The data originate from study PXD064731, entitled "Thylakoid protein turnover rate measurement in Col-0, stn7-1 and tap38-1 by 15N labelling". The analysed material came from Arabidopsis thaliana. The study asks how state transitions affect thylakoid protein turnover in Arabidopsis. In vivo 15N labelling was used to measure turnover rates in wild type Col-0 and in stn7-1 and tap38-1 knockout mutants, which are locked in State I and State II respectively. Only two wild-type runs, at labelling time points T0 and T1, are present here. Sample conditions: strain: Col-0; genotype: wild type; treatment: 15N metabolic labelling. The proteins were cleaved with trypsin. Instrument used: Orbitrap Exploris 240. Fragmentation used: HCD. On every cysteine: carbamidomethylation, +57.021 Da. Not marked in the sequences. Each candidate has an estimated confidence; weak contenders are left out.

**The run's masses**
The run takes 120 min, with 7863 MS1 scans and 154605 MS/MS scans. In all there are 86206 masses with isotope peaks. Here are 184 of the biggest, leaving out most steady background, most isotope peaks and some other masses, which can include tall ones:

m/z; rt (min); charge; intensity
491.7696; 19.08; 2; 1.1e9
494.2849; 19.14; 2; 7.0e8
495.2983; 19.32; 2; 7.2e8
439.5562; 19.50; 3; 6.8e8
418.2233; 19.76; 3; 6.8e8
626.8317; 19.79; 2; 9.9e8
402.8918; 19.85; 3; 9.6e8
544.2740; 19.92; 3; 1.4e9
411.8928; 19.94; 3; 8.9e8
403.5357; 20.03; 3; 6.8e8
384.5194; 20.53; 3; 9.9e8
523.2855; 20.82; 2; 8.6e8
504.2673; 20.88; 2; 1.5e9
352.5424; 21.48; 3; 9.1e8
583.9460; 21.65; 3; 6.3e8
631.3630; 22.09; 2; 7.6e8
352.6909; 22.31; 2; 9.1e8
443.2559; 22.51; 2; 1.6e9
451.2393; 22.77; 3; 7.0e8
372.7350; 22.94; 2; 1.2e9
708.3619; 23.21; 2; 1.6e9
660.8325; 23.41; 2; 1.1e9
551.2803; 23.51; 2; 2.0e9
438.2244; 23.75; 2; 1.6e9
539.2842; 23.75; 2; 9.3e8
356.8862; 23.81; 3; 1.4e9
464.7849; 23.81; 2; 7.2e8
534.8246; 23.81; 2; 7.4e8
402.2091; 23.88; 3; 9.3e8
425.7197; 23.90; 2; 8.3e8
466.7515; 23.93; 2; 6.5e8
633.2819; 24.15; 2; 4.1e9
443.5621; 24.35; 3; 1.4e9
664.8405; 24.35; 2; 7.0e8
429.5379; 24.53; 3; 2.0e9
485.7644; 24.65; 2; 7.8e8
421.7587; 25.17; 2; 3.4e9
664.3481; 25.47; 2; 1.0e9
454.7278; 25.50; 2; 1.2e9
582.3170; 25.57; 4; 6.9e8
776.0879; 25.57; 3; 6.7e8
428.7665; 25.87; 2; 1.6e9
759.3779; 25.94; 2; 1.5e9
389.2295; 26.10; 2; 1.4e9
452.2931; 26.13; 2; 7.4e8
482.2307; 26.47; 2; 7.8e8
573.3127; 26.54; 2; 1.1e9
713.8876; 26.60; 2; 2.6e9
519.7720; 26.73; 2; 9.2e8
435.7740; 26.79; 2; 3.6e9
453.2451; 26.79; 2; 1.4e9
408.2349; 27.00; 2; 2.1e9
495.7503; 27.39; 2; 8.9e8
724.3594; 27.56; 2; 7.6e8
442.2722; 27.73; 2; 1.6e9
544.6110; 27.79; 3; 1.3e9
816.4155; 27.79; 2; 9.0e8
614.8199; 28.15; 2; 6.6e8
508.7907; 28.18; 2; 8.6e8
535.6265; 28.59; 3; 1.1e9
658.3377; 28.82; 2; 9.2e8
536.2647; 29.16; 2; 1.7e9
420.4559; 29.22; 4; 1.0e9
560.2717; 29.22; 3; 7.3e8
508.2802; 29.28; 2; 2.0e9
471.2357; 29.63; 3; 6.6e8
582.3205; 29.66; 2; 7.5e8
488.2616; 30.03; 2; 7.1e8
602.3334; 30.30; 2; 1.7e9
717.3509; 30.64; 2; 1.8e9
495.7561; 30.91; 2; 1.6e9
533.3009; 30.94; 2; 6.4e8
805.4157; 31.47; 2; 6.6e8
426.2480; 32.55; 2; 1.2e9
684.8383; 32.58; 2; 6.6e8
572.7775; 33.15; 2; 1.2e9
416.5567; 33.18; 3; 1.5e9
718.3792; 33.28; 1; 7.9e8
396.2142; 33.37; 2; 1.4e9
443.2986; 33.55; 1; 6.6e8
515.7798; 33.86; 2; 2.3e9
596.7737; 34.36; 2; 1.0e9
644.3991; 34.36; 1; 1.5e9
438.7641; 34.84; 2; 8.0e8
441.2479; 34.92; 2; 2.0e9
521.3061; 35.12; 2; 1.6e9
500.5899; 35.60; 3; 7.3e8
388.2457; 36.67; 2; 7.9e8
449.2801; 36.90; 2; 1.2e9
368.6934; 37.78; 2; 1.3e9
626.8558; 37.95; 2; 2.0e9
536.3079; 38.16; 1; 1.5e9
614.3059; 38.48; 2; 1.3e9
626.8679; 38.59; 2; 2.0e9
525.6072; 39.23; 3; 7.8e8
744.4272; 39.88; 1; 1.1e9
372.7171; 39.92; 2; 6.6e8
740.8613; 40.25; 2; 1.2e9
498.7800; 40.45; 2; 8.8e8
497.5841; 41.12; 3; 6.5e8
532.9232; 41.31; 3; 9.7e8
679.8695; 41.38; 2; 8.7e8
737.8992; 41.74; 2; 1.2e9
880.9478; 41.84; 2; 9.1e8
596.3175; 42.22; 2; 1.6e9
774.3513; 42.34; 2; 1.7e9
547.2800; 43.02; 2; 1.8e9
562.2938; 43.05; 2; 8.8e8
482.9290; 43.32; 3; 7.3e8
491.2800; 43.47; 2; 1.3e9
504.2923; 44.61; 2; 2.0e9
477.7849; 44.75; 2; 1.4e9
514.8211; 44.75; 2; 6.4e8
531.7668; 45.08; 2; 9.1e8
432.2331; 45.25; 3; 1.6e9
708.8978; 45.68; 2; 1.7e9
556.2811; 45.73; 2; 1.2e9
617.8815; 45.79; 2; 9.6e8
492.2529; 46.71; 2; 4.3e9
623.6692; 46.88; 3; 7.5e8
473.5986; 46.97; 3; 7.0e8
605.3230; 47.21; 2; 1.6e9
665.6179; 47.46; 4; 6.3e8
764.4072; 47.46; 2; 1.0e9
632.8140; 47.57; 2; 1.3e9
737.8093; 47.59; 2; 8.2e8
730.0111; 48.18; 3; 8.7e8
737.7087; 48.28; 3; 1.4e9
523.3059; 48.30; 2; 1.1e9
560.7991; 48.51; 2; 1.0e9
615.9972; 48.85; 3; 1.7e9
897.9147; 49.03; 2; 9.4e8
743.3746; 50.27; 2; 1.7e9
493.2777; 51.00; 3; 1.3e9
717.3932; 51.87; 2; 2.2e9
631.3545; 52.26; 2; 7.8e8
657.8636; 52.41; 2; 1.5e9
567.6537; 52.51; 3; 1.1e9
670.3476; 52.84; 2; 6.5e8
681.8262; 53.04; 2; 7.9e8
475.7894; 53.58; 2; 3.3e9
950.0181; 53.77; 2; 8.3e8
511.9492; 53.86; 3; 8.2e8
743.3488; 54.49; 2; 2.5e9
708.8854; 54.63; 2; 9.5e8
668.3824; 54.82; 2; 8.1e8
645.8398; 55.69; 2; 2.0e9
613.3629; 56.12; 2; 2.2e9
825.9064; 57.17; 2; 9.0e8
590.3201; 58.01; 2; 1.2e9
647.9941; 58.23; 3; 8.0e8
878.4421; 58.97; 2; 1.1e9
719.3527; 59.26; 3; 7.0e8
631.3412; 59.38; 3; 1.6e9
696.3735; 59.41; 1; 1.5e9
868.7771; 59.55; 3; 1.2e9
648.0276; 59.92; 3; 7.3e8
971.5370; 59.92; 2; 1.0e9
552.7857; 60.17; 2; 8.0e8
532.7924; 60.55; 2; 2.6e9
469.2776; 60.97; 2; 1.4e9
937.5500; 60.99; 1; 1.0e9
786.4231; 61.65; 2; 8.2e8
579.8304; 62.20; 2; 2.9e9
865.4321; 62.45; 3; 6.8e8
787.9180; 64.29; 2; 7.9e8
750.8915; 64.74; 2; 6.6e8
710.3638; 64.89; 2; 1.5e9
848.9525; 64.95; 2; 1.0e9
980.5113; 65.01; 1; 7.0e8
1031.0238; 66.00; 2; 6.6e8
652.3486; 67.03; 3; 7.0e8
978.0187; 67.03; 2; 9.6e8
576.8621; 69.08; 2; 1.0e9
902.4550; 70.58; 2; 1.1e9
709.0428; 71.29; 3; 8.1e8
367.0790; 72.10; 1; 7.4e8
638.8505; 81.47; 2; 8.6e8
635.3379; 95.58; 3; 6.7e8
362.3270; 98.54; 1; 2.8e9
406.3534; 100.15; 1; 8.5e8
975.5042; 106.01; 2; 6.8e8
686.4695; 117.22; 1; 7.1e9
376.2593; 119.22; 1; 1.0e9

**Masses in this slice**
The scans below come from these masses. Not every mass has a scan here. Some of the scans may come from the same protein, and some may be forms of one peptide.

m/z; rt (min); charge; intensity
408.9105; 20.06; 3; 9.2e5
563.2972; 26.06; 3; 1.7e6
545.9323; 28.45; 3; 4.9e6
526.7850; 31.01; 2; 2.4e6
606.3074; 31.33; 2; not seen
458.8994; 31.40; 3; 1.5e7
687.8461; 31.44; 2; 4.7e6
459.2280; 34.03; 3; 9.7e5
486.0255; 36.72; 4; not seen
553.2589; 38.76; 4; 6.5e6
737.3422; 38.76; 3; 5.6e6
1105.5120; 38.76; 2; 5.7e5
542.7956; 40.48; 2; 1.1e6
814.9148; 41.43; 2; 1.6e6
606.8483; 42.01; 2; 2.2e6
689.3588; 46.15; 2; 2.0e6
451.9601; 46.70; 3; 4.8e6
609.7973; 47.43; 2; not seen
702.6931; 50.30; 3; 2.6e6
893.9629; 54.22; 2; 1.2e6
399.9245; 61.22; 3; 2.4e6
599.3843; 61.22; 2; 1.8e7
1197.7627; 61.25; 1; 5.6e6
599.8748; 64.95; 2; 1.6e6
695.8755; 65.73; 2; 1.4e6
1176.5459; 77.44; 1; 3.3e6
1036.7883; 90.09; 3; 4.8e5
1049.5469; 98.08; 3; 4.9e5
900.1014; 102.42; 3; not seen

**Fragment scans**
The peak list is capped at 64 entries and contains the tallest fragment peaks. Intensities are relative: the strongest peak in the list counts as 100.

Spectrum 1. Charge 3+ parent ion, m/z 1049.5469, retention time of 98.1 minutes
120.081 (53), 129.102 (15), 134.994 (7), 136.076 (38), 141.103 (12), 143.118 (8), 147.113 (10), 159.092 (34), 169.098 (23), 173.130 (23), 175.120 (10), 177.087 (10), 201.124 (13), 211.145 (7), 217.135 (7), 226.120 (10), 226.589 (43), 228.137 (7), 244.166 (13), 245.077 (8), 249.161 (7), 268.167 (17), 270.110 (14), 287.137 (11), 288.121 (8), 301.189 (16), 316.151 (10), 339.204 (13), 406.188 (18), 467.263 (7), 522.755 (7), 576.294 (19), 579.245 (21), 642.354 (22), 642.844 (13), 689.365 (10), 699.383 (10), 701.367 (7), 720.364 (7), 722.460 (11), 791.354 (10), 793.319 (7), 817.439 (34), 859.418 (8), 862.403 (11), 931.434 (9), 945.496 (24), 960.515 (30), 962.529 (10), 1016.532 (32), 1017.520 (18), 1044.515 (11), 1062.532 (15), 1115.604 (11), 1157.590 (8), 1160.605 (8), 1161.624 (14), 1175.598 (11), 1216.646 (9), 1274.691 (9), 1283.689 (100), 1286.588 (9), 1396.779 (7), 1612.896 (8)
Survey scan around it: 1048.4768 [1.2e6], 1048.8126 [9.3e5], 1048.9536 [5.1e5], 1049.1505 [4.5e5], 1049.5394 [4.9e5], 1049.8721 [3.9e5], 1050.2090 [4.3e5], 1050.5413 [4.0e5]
Identified fragments: a2 173.130; y1 175.120; b2 201.124; int. PAV 268.167; int. SLD 316.151; int. PAVA 339.204; y3 406.188; int. PAVAQ 467.263; y5 576.294; y13++ 642.354; y8 817.439; b8 862.403; y9 945.496; y10 1016.532; b10-H2O 1044.515; y11 1115.604; b11-H2O 1157.590; b11 1175.598; y13 1283.689; y14 1396.779
Possible identities:
  LSM(+15.99)TENVASILSLDEMLPAVAQGAIGIACR, 99%

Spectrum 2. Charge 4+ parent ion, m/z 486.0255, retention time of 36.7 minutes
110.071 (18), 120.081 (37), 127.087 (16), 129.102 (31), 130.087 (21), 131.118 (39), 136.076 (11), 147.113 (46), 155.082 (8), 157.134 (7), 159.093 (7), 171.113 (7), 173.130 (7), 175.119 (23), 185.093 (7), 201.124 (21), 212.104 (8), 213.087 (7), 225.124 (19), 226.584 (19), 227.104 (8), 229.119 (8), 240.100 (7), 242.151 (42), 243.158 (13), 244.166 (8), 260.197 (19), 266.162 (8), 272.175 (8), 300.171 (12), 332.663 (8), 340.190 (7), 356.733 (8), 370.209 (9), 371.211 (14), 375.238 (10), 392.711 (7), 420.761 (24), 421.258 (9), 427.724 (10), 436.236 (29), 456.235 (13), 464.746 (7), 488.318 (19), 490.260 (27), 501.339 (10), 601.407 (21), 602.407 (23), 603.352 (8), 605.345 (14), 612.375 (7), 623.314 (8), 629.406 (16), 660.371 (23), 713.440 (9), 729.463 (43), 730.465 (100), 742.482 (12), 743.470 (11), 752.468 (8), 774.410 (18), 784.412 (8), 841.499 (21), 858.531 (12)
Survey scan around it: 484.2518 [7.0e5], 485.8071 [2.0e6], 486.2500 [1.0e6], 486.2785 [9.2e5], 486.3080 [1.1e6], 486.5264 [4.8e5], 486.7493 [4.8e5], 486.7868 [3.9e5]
Identified fragments: H immonium 110.071; y1-H2O 129.102; y1-NH3 130.087; y1 147.113; y2 260.197; b2 266.162; b5 605.345; y12-NH3++ 660.371; y6 752.468
Possible identities:
  KHPELVEDGAIHIEIIK, 90%
Looks chimeric with: IQQLSLLR (2+), giving y1 175.119; b2 242.151; b3 370.209; y4 488.318; y5 601.407; y6 729.463

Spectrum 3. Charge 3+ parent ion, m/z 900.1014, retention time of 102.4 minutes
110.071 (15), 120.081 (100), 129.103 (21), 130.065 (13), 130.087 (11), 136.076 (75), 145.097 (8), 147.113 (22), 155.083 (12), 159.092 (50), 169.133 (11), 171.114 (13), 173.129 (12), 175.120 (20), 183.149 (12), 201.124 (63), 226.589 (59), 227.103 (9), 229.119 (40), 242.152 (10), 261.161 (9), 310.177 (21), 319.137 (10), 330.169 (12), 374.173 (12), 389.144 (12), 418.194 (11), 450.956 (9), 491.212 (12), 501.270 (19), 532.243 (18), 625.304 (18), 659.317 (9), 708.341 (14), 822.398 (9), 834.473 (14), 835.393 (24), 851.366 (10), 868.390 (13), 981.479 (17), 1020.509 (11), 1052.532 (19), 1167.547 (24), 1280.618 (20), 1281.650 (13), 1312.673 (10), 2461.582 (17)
Identified fragments: F immonium 120.081; y1-H2O 129.103; y1-NH3 130.087; Y immonium 136.076; y1 147.113; int. GP 155.083; W immonium 159.092; int. GL 171.114; a2 201.124; b2 229.119; int. LQ 242.152; y2 310.177; b3 330.169; int. PFE 374.173; y4 625.304; y6-NH3 851.366; y6 868.390; y7 981.479; y8 1052.532; y9 1167.547; y10 1280.618
Possible identities:
  DLTWDVSGLGPFELDALQDWEYK picked at isotope +1, 90%

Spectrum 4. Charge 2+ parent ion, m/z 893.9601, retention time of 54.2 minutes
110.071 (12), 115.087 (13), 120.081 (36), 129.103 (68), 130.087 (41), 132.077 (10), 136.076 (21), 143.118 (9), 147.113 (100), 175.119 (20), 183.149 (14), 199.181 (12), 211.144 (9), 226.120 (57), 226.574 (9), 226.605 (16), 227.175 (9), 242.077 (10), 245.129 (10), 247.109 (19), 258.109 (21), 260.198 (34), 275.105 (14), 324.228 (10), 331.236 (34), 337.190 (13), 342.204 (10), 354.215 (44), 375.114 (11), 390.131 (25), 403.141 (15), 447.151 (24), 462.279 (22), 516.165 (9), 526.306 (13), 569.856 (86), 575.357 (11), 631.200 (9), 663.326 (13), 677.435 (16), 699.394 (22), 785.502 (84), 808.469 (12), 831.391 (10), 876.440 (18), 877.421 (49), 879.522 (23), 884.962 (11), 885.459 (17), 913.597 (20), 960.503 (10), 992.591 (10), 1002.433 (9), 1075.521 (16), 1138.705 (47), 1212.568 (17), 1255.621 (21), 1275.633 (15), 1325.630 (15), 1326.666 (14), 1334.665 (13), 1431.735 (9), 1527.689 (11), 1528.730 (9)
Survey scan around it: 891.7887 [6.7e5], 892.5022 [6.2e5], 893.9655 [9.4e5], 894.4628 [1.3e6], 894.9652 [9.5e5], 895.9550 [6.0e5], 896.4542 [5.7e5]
Identified fragments: y1-H2O 129.103; y1-NH3 130.087; Y immonium 136.076; y1 147.113; int. PL-CO 183.149; int. LL-CO 199.181; int. PL 211.144; int. PQ 226.120; int. LL 227.175; a2 247.109; y2 260.198; b2 275.105; int. PLL 324.228; y3 331.236; int. PQK 354.215; int. DGSD 375.114; b3 390.131; b4 447.151; y4 462.279; b5-H2O 516.165; int. PLLMA 526.306; y10++ 569.856; y5 575.357; b6-H2O 631.200; b12++ 663.326; int. PQKPLL 677.435; y13++ 699.394; y7 785.502; p-H2O++ 884.962; p-NH3++ 885.459; y8 913.597; b9 1002.433; y10 1138.705; b11 1212.568; b12 1325.630; b14 1527.689
Possible identities:
  (-17.03)-QYDGSDPQKPLLMAIK, 99%

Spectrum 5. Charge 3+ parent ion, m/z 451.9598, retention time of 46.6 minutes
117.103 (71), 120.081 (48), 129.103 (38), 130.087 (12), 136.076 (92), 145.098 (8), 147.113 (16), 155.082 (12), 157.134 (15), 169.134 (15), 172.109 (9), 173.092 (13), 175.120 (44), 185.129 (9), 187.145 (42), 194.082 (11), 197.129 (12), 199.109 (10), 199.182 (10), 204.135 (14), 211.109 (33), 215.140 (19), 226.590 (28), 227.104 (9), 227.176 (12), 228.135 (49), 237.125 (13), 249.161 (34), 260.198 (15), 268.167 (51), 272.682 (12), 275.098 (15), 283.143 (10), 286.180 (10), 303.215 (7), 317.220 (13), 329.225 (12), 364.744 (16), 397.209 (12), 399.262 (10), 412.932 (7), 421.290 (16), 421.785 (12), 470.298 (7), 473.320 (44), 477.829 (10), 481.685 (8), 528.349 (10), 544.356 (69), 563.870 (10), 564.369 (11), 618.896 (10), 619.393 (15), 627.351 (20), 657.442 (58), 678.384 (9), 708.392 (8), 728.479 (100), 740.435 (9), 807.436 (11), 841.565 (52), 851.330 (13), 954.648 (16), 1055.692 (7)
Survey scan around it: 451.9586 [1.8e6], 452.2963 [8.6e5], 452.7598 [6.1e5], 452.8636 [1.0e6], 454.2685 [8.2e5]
Identified fragments: int. AT-CO 145.098; int. AT-H2O 155.082; int. LA-CO 157.134; int. AT 173.092; y1 175.120; int. LA 185.129; int. TL-CO 187.145; int. TL-H2O 197.129; int. LL-CO 199.182; b2-NH3 211.109; int. TL 215.140; int. LL 227.176; b2 228.135; y5++ 272.682; y2 303.215; y6++ 329.225; y7++ 364.744; int. ATLL 399.262; y8++ 421.290; y4 473.320; y9++ 477.829; y10++ 528.349; y5 544.356; y11++ 563.870; y11++ isotope 564.369; y12-H2O++ 618.896; y12-NH3++ 619.393; y6 657.442; y7 728.479; y8 841.565; y9 954.648; y10 1055.692
Possible identities:
  VQATLLALAGLKR, 99%

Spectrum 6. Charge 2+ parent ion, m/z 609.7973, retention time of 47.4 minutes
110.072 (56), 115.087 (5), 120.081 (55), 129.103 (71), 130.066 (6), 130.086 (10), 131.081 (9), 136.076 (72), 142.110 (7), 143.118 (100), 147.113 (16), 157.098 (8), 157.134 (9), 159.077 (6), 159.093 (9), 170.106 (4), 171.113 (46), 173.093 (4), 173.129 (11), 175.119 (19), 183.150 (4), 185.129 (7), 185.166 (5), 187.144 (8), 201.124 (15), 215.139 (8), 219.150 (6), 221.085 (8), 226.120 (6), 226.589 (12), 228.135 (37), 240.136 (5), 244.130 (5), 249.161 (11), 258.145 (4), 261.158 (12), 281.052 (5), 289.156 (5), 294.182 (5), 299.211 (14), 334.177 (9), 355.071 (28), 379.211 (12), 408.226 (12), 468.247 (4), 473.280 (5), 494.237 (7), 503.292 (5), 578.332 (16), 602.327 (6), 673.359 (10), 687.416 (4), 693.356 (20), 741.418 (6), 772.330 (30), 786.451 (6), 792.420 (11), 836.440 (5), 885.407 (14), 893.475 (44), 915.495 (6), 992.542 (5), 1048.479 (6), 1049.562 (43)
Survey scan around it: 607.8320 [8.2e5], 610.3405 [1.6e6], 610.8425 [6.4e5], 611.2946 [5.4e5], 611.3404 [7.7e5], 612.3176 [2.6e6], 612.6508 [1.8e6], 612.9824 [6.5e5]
Identified fragments: F immonium 120.081; Y immonium 136.076; a2 143.118; b2 171.113; y1 175.119; b3 334.177; y3 379.211; y4 494.237; y6 772.330; y7 885.407; y8 1048.479
Possible identities:
  GLYIYDDGFR, 99%

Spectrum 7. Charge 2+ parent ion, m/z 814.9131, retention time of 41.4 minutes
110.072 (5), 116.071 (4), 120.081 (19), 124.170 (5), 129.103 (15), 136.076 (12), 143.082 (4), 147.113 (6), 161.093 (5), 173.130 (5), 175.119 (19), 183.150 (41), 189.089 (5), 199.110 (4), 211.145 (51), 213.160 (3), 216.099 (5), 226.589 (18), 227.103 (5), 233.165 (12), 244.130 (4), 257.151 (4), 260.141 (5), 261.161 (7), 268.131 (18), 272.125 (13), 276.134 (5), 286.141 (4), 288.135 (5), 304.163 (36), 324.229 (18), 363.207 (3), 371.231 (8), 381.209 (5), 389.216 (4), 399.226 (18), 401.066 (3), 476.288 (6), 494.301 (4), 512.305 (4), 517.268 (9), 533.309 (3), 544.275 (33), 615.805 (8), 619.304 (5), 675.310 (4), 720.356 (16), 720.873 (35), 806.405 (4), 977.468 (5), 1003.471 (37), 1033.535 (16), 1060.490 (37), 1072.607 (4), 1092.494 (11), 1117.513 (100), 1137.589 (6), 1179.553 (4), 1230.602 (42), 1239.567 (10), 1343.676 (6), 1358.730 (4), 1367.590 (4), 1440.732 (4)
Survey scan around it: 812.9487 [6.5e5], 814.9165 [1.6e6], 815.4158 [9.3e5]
Identified fragments: a2 161.093; y1 175.119; int. PL-CO 183.150; b2 189.089; int. TP 199.110; int. PL 211.145; b3-H2O 268.131; b3 286.141; y2 304.163; int. PLL 324.229; a4 371.231; b4-H2O 381.209; b4 399.226; b5-H2O 494.301; b5 512.305; y12++ 615.805; y5 619.304; y6 720.356; y14++ 720.873; p-NH3++ 806.405; y9 1003.471; y10 1060.490; y11 1117.513; y12 1230.602; y13 1343.676; y14 1440.732
Possible identities:
  STPLLGGPADTSLDER, 99%

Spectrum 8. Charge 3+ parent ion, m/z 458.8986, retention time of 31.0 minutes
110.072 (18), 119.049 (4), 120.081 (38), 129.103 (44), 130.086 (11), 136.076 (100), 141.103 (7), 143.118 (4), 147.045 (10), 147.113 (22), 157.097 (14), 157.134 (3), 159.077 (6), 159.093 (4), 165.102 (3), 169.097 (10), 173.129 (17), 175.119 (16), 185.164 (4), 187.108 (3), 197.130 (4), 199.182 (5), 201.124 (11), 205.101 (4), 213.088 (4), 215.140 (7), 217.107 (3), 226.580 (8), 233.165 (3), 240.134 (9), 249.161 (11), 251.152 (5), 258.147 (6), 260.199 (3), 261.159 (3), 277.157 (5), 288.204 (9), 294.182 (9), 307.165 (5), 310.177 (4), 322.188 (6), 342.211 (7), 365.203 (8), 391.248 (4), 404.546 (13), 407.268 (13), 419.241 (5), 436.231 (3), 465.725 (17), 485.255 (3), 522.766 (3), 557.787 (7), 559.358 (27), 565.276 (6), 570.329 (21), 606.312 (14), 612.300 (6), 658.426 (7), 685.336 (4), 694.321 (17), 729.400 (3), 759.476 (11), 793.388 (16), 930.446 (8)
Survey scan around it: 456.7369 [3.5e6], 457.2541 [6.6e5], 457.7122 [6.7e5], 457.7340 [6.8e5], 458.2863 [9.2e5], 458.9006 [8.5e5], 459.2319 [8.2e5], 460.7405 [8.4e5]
Identified fragments: H immonium 110.072; F immonium 120.081; Y immonium 136.076; y1 175.119; y2 322.188; y10+++ 404.546; int. PALH 419.241; y3 436.231; y7++ 465.725; y9++ 557.787; y4 565.276; y10++ 606.312; y5 694.321; y6 793.388; y7 930.446
Possible identities:
  YPALHVEENFR, 99%

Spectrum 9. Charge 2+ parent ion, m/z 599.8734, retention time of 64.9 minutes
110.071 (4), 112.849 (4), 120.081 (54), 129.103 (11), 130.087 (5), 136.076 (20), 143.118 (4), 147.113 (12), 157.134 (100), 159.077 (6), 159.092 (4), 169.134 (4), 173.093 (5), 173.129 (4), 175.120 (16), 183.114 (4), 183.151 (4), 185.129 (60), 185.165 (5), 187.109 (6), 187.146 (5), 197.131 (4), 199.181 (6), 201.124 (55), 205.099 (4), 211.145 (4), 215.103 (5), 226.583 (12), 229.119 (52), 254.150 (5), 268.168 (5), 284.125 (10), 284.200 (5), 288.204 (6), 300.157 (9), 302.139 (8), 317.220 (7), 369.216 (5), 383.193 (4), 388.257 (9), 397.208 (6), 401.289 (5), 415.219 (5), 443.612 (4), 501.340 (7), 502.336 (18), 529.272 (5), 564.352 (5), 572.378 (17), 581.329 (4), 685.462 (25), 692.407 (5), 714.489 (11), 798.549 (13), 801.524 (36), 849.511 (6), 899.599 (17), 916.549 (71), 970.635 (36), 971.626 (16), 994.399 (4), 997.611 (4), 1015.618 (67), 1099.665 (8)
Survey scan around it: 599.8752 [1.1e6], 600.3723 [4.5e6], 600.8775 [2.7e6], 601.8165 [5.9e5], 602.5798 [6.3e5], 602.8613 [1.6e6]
Identified fragments: y1-H2O 129.103; y1-NH3 130.087; y1 147.113; a2 201.124; b2 229.119; b3 300.157; y3 317.220; b4-H2O 383.193; y4 388.257; int. Q(+0.98)ATL 415.219; y5 501.340; y6 572.378; y7 685.462; y8 798.549; y9 899.599; y10 970.635; y11 1099.665
Possible identities:
  VQ(+0.98)ATLLALAGLK, 99%

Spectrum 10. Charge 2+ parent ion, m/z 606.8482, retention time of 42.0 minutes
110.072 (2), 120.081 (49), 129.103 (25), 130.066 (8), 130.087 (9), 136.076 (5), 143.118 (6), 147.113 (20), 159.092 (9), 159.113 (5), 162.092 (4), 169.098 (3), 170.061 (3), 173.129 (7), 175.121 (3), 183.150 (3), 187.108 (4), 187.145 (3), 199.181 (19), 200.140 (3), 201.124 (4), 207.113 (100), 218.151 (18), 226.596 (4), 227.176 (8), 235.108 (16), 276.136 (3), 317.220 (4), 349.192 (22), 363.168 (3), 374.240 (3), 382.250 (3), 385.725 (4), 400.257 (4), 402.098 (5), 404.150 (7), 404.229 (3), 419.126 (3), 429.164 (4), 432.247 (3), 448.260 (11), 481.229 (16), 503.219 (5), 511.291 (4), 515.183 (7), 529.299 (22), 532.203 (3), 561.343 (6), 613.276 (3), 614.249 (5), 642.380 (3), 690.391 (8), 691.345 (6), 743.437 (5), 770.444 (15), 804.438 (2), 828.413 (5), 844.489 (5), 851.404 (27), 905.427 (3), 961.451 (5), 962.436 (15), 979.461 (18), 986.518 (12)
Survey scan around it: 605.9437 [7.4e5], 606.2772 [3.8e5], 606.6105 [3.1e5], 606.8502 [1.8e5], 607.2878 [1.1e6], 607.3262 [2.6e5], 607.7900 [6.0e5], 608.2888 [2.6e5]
Identified fragments: y1-H2O 129.103; y1-NH3 130.087; y1 147.113; y2-NH3 187.108; a2 199.181; b2 227.176; y4 374.240; y8++ 385.725; y8 770.444; y10 986.518
Possible identities:
  ILSQ(+0.98)PLADIGGK, 40%

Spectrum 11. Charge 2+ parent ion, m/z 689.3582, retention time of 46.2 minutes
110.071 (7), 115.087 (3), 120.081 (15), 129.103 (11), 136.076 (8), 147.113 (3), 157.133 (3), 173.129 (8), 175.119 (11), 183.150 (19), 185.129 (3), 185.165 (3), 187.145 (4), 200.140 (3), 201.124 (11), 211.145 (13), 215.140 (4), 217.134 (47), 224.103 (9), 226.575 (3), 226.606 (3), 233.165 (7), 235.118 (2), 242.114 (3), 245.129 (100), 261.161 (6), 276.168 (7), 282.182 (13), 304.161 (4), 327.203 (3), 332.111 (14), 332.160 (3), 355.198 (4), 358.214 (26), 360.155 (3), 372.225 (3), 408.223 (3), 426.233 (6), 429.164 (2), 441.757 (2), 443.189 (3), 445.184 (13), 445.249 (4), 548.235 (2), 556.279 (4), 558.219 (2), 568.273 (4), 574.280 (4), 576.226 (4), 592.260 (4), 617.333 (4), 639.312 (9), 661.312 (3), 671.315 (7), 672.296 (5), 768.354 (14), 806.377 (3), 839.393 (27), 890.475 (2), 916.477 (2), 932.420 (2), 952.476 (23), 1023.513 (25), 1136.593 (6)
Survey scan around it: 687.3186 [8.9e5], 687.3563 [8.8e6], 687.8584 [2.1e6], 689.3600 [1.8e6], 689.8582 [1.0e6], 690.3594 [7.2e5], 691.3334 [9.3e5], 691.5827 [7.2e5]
Identified fragments: Y immonium 136.076; y1 175.119; b3-H2O 224.103; b3 242.114; y2 276.168; int. PLA 282.182; a4 327.203; b4 355.198; b5-H2O 408.223; b5 426.233; y4 568.273; y11++ 617.333; y5 639.312; y6 768.354; y7 839.393; y8 952.476; y9 1023.513; y10 1136.593
Possible identities:
  GSPLALAQ(+0.98)AYETR, 99%

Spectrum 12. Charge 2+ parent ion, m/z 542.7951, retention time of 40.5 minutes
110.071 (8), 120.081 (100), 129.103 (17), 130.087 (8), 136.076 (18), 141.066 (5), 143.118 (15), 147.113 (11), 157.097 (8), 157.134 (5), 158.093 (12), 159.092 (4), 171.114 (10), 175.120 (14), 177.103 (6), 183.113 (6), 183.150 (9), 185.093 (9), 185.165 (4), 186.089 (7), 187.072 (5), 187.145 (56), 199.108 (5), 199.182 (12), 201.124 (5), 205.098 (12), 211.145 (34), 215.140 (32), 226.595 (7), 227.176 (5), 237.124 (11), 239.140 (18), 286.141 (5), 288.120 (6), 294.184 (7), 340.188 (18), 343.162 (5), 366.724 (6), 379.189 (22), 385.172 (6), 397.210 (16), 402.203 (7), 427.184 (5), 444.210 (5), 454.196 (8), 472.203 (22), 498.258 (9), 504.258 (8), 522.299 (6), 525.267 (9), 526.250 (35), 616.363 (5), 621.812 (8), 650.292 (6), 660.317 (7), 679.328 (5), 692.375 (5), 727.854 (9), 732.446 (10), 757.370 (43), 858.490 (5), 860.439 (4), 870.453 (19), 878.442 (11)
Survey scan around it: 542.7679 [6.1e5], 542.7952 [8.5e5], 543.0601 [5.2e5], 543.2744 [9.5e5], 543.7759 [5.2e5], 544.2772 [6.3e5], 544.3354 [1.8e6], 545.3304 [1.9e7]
Identified fragments: y1-NH3 158.093; y1 175.120; a2 187.145; b2 215.140; y6++ 379.189; y5 660.317; y6 757.370; y7 870.453
Possible identities:
  TILPCN(+0.98)LPR, 95%

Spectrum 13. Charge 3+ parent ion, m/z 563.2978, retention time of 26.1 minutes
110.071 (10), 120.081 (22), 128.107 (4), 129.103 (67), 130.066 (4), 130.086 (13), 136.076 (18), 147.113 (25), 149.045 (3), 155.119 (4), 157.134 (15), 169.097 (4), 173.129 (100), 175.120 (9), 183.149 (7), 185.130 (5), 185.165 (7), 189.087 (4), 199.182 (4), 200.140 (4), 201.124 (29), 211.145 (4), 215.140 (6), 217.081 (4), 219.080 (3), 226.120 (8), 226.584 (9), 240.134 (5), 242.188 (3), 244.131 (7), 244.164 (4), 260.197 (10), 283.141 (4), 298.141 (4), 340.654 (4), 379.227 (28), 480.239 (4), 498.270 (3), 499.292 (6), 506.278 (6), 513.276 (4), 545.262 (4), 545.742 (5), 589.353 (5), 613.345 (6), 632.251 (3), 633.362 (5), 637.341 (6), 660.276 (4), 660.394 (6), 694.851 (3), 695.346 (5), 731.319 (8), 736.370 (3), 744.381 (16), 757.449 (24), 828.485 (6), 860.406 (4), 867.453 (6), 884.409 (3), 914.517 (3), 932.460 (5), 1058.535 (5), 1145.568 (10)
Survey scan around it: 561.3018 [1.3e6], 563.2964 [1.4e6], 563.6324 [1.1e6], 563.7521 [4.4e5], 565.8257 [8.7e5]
Identified fragments: y1-H2O 129.103; y1-NH3 130.086; y1 147.113; int. AP 169.097; a2 173.129; b2 201.124; int. APA 240.134; y2-H2O 242.188; int. DK 244.131; y2 260.197; int. PAE 298.141; y7++ 379.227; y5 589.353; y12++ 637.341; y6 660.394; y13++ 694.851; y14++ 744.381; y7 757.449; y8 828.485; b8 860.406; y10 1058.535; y11 1145.568
Possible identities:
  TVVDKSDDAPAETVLK, 99%

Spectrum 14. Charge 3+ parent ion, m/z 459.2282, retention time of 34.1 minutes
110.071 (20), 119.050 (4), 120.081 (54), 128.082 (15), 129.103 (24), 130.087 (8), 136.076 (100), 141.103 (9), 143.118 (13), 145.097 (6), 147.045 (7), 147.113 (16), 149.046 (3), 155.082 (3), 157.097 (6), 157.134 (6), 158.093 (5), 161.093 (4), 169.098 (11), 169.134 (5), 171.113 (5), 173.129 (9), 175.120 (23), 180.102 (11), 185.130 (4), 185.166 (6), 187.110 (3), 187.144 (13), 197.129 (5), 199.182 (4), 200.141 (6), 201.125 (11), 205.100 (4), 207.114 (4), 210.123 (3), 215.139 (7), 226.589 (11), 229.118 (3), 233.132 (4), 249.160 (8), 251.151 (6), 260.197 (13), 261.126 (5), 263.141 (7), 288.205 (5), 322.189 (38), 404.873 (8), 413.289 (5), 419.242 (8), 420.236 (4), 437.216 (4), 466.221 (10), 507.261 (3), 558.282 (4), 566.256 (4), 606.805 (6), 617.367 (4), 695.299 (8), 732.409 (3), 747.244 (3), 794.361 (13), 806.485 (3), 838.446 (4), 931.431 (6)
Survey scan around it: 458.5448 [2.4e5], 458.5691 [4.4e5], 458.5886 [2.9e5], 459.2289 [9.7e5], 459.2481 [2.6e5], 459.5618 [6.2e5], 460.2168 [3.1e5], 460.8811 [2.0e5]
Relative to scan 8, the neutral mass is about 0.99 Da heavier. Recurring here: scan 8's y1 and y2. Shifted by that mass: that scan's y3 to 437.216, y4 to 566.256, y5 to 695.299, y6 to 794.361, y7 to 931.431.
Identified fragments: H immonium 110.071; F immonium 120.081; Y immonium 136.076; int. PA-CO 141.103; int. AL-CO 157.134; y1-NH3 158.093; int. PA 169.098; y1 175.120; int. AL 185.130; int. VE-CO 201.125; int. VE 229.118; a2 233.132; int. LH 251.151; b2 261.126; y2 322.189; y10+++ 404.873; int. PALH 419.242; y3 437.216; y7++ 466.221; y9++ 558.282; y4 566.256; y10++ 606.805; y5 695.299; y6 794.361; y7 931.431
Possible identities:
  YPALHVEEN(+0.98)FR, 99%

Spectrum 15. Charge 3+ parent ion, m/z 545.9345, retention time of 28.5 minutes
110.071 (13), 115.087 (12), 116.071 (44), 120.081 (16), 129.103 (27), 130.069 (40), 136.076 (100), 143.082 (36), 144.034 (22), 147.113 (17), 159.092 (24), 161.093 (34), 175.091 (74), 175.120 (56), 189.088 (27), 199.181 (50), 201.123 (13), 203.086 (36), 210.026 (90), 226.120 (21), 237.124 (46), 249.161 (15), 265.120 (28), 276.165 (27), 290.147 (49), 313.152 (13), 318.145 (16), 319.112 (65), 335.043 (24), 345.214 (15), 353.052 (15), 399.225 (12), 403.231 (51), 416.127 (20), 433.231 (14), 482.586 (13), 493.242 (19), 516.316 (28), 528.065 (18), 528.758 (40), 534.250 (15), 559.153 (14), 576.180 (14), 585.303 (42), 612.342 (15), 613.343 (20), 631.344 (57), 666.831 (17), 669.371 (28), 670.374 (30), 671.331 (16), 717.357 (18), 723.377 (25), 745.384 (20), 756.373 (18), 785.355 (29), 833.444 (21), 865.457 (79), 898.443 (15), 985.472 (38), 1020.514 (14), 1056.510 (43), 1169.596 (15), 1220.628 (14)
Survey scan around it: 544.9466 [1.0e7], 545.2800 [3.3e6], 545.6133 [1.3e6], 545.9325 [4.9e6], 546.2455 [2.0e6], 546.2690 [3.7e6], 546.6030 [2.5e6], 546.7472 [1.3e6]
Identified fragments: H immonium 110.071; Y immonium 136.076; a2 175.091; y1 175.120; b2 203.086; y2 276.165; y8++ 493.242; y9++ 528.758; y4 534.250; y10++ 585.303; y11++ 666.831; y12++ 717.357; y6 785.355; y7 898.443; y8 985.472; y9 1056.510; y10 1169.596
Possible identities:
  MATYLASLNHEETR, 99%

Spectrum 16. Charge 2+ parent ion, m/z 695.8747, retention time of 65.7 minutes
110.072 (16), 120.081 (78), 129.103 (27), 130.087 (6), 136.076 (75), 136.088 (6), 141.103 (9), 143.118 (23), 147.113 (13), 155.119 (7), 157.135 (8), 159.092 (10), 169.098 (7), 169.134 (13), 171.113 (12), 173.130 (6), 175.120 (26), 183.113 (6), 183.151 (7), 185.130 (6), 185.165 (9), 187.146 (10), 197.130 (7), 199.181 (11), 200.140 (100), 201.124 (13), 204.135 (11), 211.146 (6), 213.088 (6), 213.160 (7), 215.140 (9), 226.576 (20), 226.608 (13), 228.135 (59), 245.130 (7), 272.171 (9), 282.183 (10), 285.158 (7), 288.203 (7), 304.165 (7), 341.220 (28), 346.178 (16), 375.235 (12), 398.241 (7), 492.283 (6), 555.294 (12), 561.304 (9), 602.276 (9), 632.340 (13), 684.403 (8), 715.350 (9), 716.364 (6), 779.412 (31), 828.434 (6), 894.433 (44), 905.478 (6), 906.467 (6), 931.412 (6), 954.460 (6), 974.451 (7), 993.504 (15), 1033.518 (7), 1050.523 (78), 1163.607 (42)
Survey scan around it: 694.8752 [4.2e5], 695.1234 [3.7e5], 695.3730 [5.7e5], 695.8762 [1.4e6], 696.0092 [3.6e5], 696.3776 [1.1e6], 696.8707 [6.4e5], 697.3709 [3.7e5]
Identified fragments: F immonium 120.081; int. LG-CO 143.118; int. LG 171.113; int. LS-CO 173.130; y1 175.120; int. LS-H2O 183.113; a2 200.140; int. LS 201.124; b2 228.135; b3 341.220; y3 375.235; b4 398.241; y5 561.304; y6 632.340; y7 779.412; y8 894.433; y9 993.504; y10 1050.523; y11 1163.607
Possible identities:
  NLLGVDFAADLSR, 99%

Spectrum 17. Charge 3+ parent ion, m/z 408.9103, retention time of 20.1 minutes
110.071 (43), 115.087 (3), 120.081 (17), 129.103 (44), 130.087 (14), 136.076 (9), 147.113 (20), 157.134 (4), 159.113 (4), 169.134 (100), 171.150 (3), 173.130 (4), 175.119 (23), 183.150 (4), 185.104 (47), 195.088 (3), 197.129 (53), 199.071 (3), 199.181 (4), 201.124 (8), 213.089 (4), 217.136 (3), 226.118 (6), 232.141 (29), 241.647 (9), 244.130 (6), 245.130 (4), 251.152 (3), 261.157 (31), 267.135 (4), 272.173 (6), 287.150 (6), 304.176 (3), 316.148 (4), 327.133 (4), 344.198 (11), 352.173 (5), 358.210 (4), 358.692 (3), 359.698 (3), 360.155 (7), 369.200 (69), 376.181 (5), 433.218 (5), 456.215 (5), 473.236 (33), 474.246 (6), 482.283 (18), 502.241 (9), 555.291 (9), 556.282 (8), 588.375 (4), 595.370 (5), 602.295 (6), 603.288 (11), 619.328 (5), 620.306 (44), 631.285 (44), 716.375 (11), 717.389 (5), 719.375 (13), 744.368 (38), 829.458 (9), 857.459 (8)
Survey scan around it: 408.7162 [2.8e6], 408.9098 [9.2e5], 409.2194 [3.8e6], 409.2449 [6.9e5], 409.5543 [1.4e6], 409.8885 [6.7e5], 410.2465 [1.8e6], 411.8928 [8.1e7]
Identified fragments: H immonium 110.071; y1-H2O 129.103; y1-NH3 130.087; y1 147.113
Possible identities:
  KVVEHVCLLK, 55%

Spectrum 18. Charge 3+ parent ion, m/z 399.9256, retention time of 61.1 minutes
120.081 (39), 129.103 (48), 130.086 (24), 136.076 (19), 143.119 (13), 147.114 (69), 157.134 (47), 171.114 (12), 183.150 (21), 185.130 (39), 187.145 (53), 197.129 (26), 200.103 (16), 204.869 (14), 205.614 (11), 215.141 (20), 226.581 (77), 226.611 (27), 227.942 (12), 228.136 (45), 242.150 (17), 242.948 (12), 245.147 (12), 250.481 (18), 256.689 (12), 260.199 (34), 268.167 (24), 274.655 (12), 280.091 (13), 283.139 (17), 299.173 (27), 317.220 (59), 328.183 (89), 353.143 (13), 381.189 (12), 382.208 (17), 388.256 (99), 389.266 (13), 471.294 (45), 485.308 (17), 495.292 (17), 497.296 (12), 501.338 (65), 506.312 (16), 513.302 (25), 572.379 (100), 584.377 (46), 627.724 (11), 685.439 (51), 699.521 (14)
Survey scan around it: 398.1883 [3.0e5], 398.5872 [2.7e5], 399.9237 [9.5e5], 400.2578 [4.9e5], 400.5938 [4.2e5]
Relative to scan 9, the neutral mass is about 0.98 Da lighter. Shared peaks include scan 9's y1, y3, y4, y5 and y6. Shifted by that mass: that scan's b2 to 228.136, b3 to 299.173.
Identified fragments: y1-H2O 129.103; y1-NH3 130.086; y1 147.114; b2 228.136; int. LAG 242.150; y2 260.199; b3 299.173; y3 317.220; b4-H2O 382.208; y4 388.256; a5 485.308; b5-H2O 495.292; y5 501.338; b5 513.302; y6 572.379
Possible identities:
  VQATLLALAGLK, 99%

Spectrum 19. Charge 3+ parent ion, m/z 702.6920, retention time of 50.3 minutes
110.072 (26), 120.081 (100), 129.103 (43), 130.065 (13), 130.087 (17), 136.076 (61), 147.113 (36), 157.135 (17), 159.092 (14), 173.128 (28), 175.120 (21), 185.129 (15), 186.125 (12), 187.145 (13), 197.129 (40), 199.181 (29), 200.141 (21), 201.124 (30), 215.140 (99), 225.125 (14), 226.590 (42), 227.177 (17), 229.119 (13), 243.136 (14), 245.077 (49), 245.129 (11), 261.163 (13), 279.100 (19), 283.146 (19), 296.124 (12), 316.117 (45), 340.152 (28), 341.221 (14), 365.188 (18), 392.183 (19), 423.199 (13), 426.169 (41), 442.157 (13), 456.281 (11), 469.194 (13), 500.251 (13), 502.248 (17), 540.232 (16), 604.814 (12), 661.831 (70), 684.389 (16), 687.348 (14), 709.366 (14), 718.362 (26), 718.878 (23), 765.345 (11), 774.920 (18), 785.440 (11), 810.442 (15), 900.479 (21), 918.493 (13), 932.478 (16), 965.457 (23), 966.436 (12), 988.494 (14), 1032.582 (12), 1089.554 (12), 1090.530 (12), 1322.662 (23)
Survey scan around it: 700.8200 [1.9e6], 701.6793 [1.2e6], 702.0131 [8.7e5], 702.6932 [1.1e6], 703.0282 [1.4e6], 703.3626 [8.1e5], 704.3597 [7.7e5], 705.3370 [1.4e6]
Identified fragments: H immonium 110.072; y1-H2O 129.103; y1-NH3 130.087; y1 147.113; a2 215.140; b2-H2O 225.125; b2 243.136; int. DEA 316.117; b3-H2O 340.152; y3 365.188; int. IN(+0.98)GH 423.199; b4-H2O 469.194; y4 502.248; b5-H2O 540.232; y12++ 661.831; y13-H2O++ 709.366; y14++ 774.920; y7 785.440; y15++ 810.442; y17++ 932.478; y12 1322.662
Possible identities:
  EIDEALIN(+0.98)GHIDIAVHSMK, 50%

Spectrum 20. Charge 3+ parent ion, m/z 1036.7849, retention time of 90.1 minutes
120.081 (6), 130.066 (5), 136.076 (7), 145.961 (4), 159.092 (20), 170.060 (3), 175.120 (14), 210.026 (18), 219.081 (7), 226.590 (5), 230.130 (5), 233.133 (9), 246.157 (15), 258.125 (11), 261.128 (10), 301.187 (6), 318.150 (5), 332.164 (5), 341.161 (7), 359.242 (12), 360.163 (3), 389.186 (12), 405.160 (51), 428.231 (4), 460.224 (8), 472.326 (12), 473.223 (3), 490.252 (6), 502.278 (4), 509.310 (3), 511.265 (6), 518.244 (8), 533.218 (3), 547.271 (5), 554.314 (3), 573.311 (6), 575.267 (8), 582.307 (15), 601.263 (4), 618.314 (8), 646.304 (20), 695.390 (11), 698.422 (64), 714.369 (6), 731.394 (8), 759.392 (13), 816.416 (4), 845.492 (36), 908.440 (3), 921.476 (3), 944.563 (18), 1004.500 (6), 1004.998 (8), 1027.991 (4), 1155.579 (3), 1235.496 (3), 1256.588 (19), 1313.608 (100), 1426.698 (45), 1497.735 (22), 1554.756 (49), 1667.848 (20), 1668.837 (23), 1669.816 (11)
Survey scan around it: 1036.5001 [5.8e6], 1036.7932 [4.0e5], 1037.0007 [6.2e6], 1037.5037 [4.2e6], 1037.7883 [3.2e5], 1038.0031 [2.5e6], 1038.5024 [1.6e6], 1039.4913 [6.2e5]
Identified fragments: F immonium 120.081; Y immonium 136.076; y11 1155.579; b10 1235.496
Possible identities:
  DDFDRDDVEQYFNYMGMLAVEGTYSK, 60%

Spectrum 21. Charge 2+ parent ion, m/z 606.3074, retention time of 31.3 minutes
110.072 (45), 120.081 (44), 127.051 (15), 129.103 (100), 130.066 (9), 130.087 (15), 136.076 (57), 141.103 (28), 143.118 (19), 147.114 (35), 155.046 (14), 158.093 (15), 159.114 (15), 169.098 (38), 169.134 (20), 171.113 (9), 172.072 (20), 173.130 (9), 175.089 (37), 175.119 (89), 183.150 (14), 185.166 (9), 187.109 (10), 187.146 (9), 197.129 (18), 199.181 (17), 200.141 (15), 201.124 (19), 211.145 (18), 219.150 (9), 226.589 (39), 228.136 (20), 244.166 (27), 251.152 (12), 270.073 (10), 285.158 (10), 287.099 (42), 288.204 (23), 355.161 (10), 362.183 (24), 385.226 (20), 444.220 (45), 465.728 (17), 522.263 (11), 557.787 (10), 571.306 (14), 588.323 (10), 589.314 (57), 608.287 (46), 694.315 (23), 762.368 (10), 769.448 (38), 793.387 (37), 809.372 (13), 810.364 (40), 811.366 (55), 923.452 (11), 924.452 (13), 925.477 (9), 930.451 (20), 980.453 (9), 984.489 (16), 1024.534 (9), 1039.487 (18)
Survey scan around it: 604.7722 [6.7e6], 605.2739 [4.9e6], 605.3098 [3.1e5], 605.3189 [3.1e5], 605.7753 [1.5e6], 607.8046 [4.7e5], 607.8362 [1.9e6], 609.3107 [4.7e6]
Relative to scan 8, the neutral mass is about 163.07 Da lighter. Recurring here: scan 8's y1, y5, y6, y7, y7++ and y9++.
Identified fragments: H immonium 110.072; F immonium 120.081; a2 141.103; y1-NH3 158.093; b2 169.098; y1 175.119; y7++ 465.728; y8++ 522.263; y9++ 557.787; y5 694.315; y6 793.387; y7 930.451
Possible identities:
  PALHVEENFR, 90%

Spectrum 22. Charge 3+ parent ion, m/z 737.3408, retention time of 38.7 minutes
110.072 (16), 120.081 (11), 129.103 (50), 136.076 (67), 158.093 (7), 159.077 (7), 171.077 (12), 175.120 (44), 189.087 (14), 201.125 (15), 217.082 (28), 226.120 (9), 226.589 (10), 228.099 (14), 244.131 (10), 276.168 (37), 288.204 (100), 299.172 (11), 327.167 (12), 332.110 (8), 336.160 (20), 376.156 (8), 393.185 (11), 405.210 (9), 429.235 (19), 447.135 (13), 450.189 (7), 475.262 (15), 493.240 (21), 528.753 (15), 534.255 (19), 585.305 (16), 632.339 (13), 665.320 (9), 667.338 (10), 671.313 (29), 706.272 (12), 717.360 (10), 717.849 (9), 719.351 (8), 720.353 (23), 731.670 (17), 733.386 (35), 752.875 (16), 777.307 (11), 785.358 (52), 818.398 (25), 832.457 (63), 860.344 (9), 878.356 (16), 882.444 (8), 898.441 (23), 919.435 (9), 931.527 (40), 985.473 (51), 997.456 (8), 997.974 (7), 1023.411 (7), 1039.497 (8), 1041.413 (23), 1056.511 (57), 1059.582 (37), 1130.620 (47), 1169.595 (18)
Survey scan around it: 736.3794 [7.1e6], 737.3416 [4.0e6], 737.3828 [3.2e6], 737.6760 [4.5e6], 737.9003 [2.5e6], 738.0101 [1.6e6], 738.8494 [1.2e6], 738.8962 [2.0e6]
Relative to scan 15, the neutral mass is about 574.22 Da heavier. Shared peaks include that scan's y7, y8, y8++, y9, y9++, y10, y10++ and y12++. Shifted by that mass: scan 15's b2 to 777.307 (b7 here).
Identified fragments: H immonium 110.072; Y immonium 136.076; y1-NH3 158.093; y1 175.120; a2 189.087; int. SL 201.125; b2 217.082; int. DK 244.131; y2 276.168; b3 332.110; y5++ 336.160; y6++ 393.185; y3 405.210; b4 447.135; y8++ 493.240; y9++ 528.753; y4 534.255; y10++ 585.305; y17+++ 665.320; y5 671.313; b6 706.272; y12++ 717.360; p-NH3+++ 731.670; y13++ 752.875; b7 777.307; y6 785.358; y14++ 818.398; b8-H2O 860.344; b8 878.356; y15++ 882.444; y7 898.441; y8 985.473; b9-H2O 1023.411; b9 1041.413; y9 1056.511; y10 1169.595
Possible identities:
  TDDDKMATYLASLNHEETR, 99%
Looks chimeric with: ASSVAQVVTSLQER (2+), giving b2 159.077; y5 632.339; y6 733.386; y7 832.457; y8 931.527; y9 1059.582; y10 1130.620

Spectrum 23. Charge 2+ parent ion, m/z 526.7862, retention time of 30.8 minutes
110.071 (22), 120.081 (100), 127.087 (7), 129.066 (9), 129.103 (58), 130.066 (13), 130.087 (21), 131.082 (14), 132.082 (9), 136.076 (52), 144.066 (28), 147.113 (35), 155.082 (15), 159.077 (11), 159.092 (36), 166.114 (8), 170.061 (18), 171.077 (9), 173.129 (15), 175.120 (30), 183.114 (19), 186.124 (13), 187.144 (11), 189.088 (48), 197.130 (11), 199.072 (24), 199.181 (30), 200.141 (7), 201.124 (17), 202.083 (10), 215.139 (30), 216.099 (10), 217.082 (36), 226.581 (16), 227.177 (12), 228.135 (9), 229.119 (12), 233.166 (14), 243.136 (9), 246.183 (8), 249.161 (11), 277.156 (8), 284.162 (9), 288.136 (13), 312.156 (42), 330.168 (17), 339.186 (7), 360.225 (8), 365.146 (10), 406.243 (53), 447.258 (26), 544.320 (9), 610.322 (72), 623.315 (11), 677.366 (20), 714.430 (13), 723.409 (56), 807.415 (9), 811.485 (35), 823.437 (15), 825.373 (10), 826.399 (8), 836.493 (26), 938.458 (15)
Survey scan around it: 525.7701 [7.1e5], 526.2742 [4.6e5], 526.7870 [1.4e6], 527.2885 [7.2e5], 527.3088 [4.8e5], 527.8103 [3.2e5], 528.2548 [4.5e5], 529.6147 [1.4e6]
Identified fragments: y1-H2O 129.103; y1-NH3 130.087; Y immonium 136.076; y1 147.113; a2 189.088; b2-H2O 199.072; b2 217.082; y2 246.183; b3-H2O 312.156; b3 330.168; y3 360.225; int. YSN 365.146; y4 447.258; y5 610.322; y6 723.409; y7 836.493
Possible identities:
  DTLLYSNVK, 99%

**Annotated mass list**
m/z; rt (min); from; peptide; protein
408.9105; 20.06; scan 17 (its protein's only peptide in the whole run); KVVEHVCLLK (uncertain); mitogen-activated protein kinase kinase kinase (A0A7G2ECS2), if the peptide is right (rests on one peptide)
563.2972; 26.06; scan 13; TVVDKSDDAPAETVLK; MSBP1
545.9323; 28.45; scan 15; MATYLASLNHEETR; HEMC
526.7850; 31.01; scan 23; DTLLYSNVK; hypothetical protein (A0A7G2EPA3)
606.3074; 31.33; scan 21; PALHVEENFR; HEMC
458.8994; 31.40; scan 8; YPALHVEENFR; HEMC
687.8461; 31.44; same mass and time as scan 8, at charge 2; YPALHVEENFR; HEMC
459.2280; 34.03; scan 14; YPALHVEEN(+0.98)FR; HEMC
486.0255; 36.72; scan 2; KHPELVEDGAIHIEIIK; HEMC
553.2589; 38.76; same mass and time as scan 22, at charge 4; TDDDKMATYLASLNHEETR; HEMC
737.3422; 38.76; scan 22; TDDDKMATYLASLNHEETR; HEMC
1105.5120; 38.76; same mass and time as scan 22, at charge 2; TDDDKMATYLASLNHEETR; HEMC
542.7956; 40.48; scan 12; TILPCN(+0.98)LPR; HEMC
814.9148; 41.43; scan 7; STPLLGGPADTSLDER; SEC24A
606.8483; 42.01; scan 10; ILSQ(+0.98)PLADIGGK (only a guess); HEMC, if the peptide is right
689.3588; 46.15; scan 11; GSPLALAQ(+0.98)AYETR; HEMC
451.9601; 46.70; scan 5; VQATLLALAGLKR; HEMC
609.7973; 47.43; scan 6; GLYIYDDGFR; SEC24A
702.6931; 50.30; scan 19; EIDEALIN(+0.98)GHIDIAVHSMK (uncertain); HEMC, if the peptide is right
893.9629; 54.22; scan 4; (-17.03)-QYDGSDPQKPLLMAIK; MSBP1
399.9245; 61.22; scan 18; VQATLLALAGLK; HEMC
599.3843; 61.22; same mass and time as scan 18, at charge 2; VQATLLALAGLK; HEMC
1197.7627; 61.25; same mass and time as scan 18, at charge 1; VQATLLALAGLK; HEMC
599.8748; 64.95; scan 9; VQ(+0.98)ATLLALAGLK; HEMC
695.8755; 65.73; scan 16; NLLGVDFAADLSR; SEC24A
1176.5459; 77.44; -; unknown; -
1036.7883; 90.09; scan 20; DDFDRDDVEQYFNYMGMLAVEGTYSK (uncertain); LTD, if the peptide is right
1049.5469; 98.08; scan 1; LSM(+15.99)TENVASILSLDEMLPAVAQGAIGIACR; HEMC
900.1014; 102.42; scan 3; DLTWDVSGLGPFELDALQDWEYK picked at isotope +1; MSBP1

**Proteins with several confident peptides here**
- Scans 1, 2, 5, 8, 9, 11, 12, 14, 15, 18, 21 and 22: 10 peptides of Porphobilinogen deaminase, chloroplastic (HEMC, Q43316). These scans cover residues 81-93, 99-115, 166-174, 213-223 and 238-299 of its 382 residues. Scans 10 and 19 may belong here too.
- Scans 3, 4 and 13: 3 peptides of Membrane steroid-binding protein 1 (MSBP1, Q9XFM6). These scans cover residues 82-97, 137-159 and 202-217 of its 220 residues.
- Scans 6, 7 and 16: 3 peptides of Protein transport protein SEC24 A (SEC24A, Q9SFU0). These scans cover residues 852-867, 925-934 and 950-962 of its 1038 residues.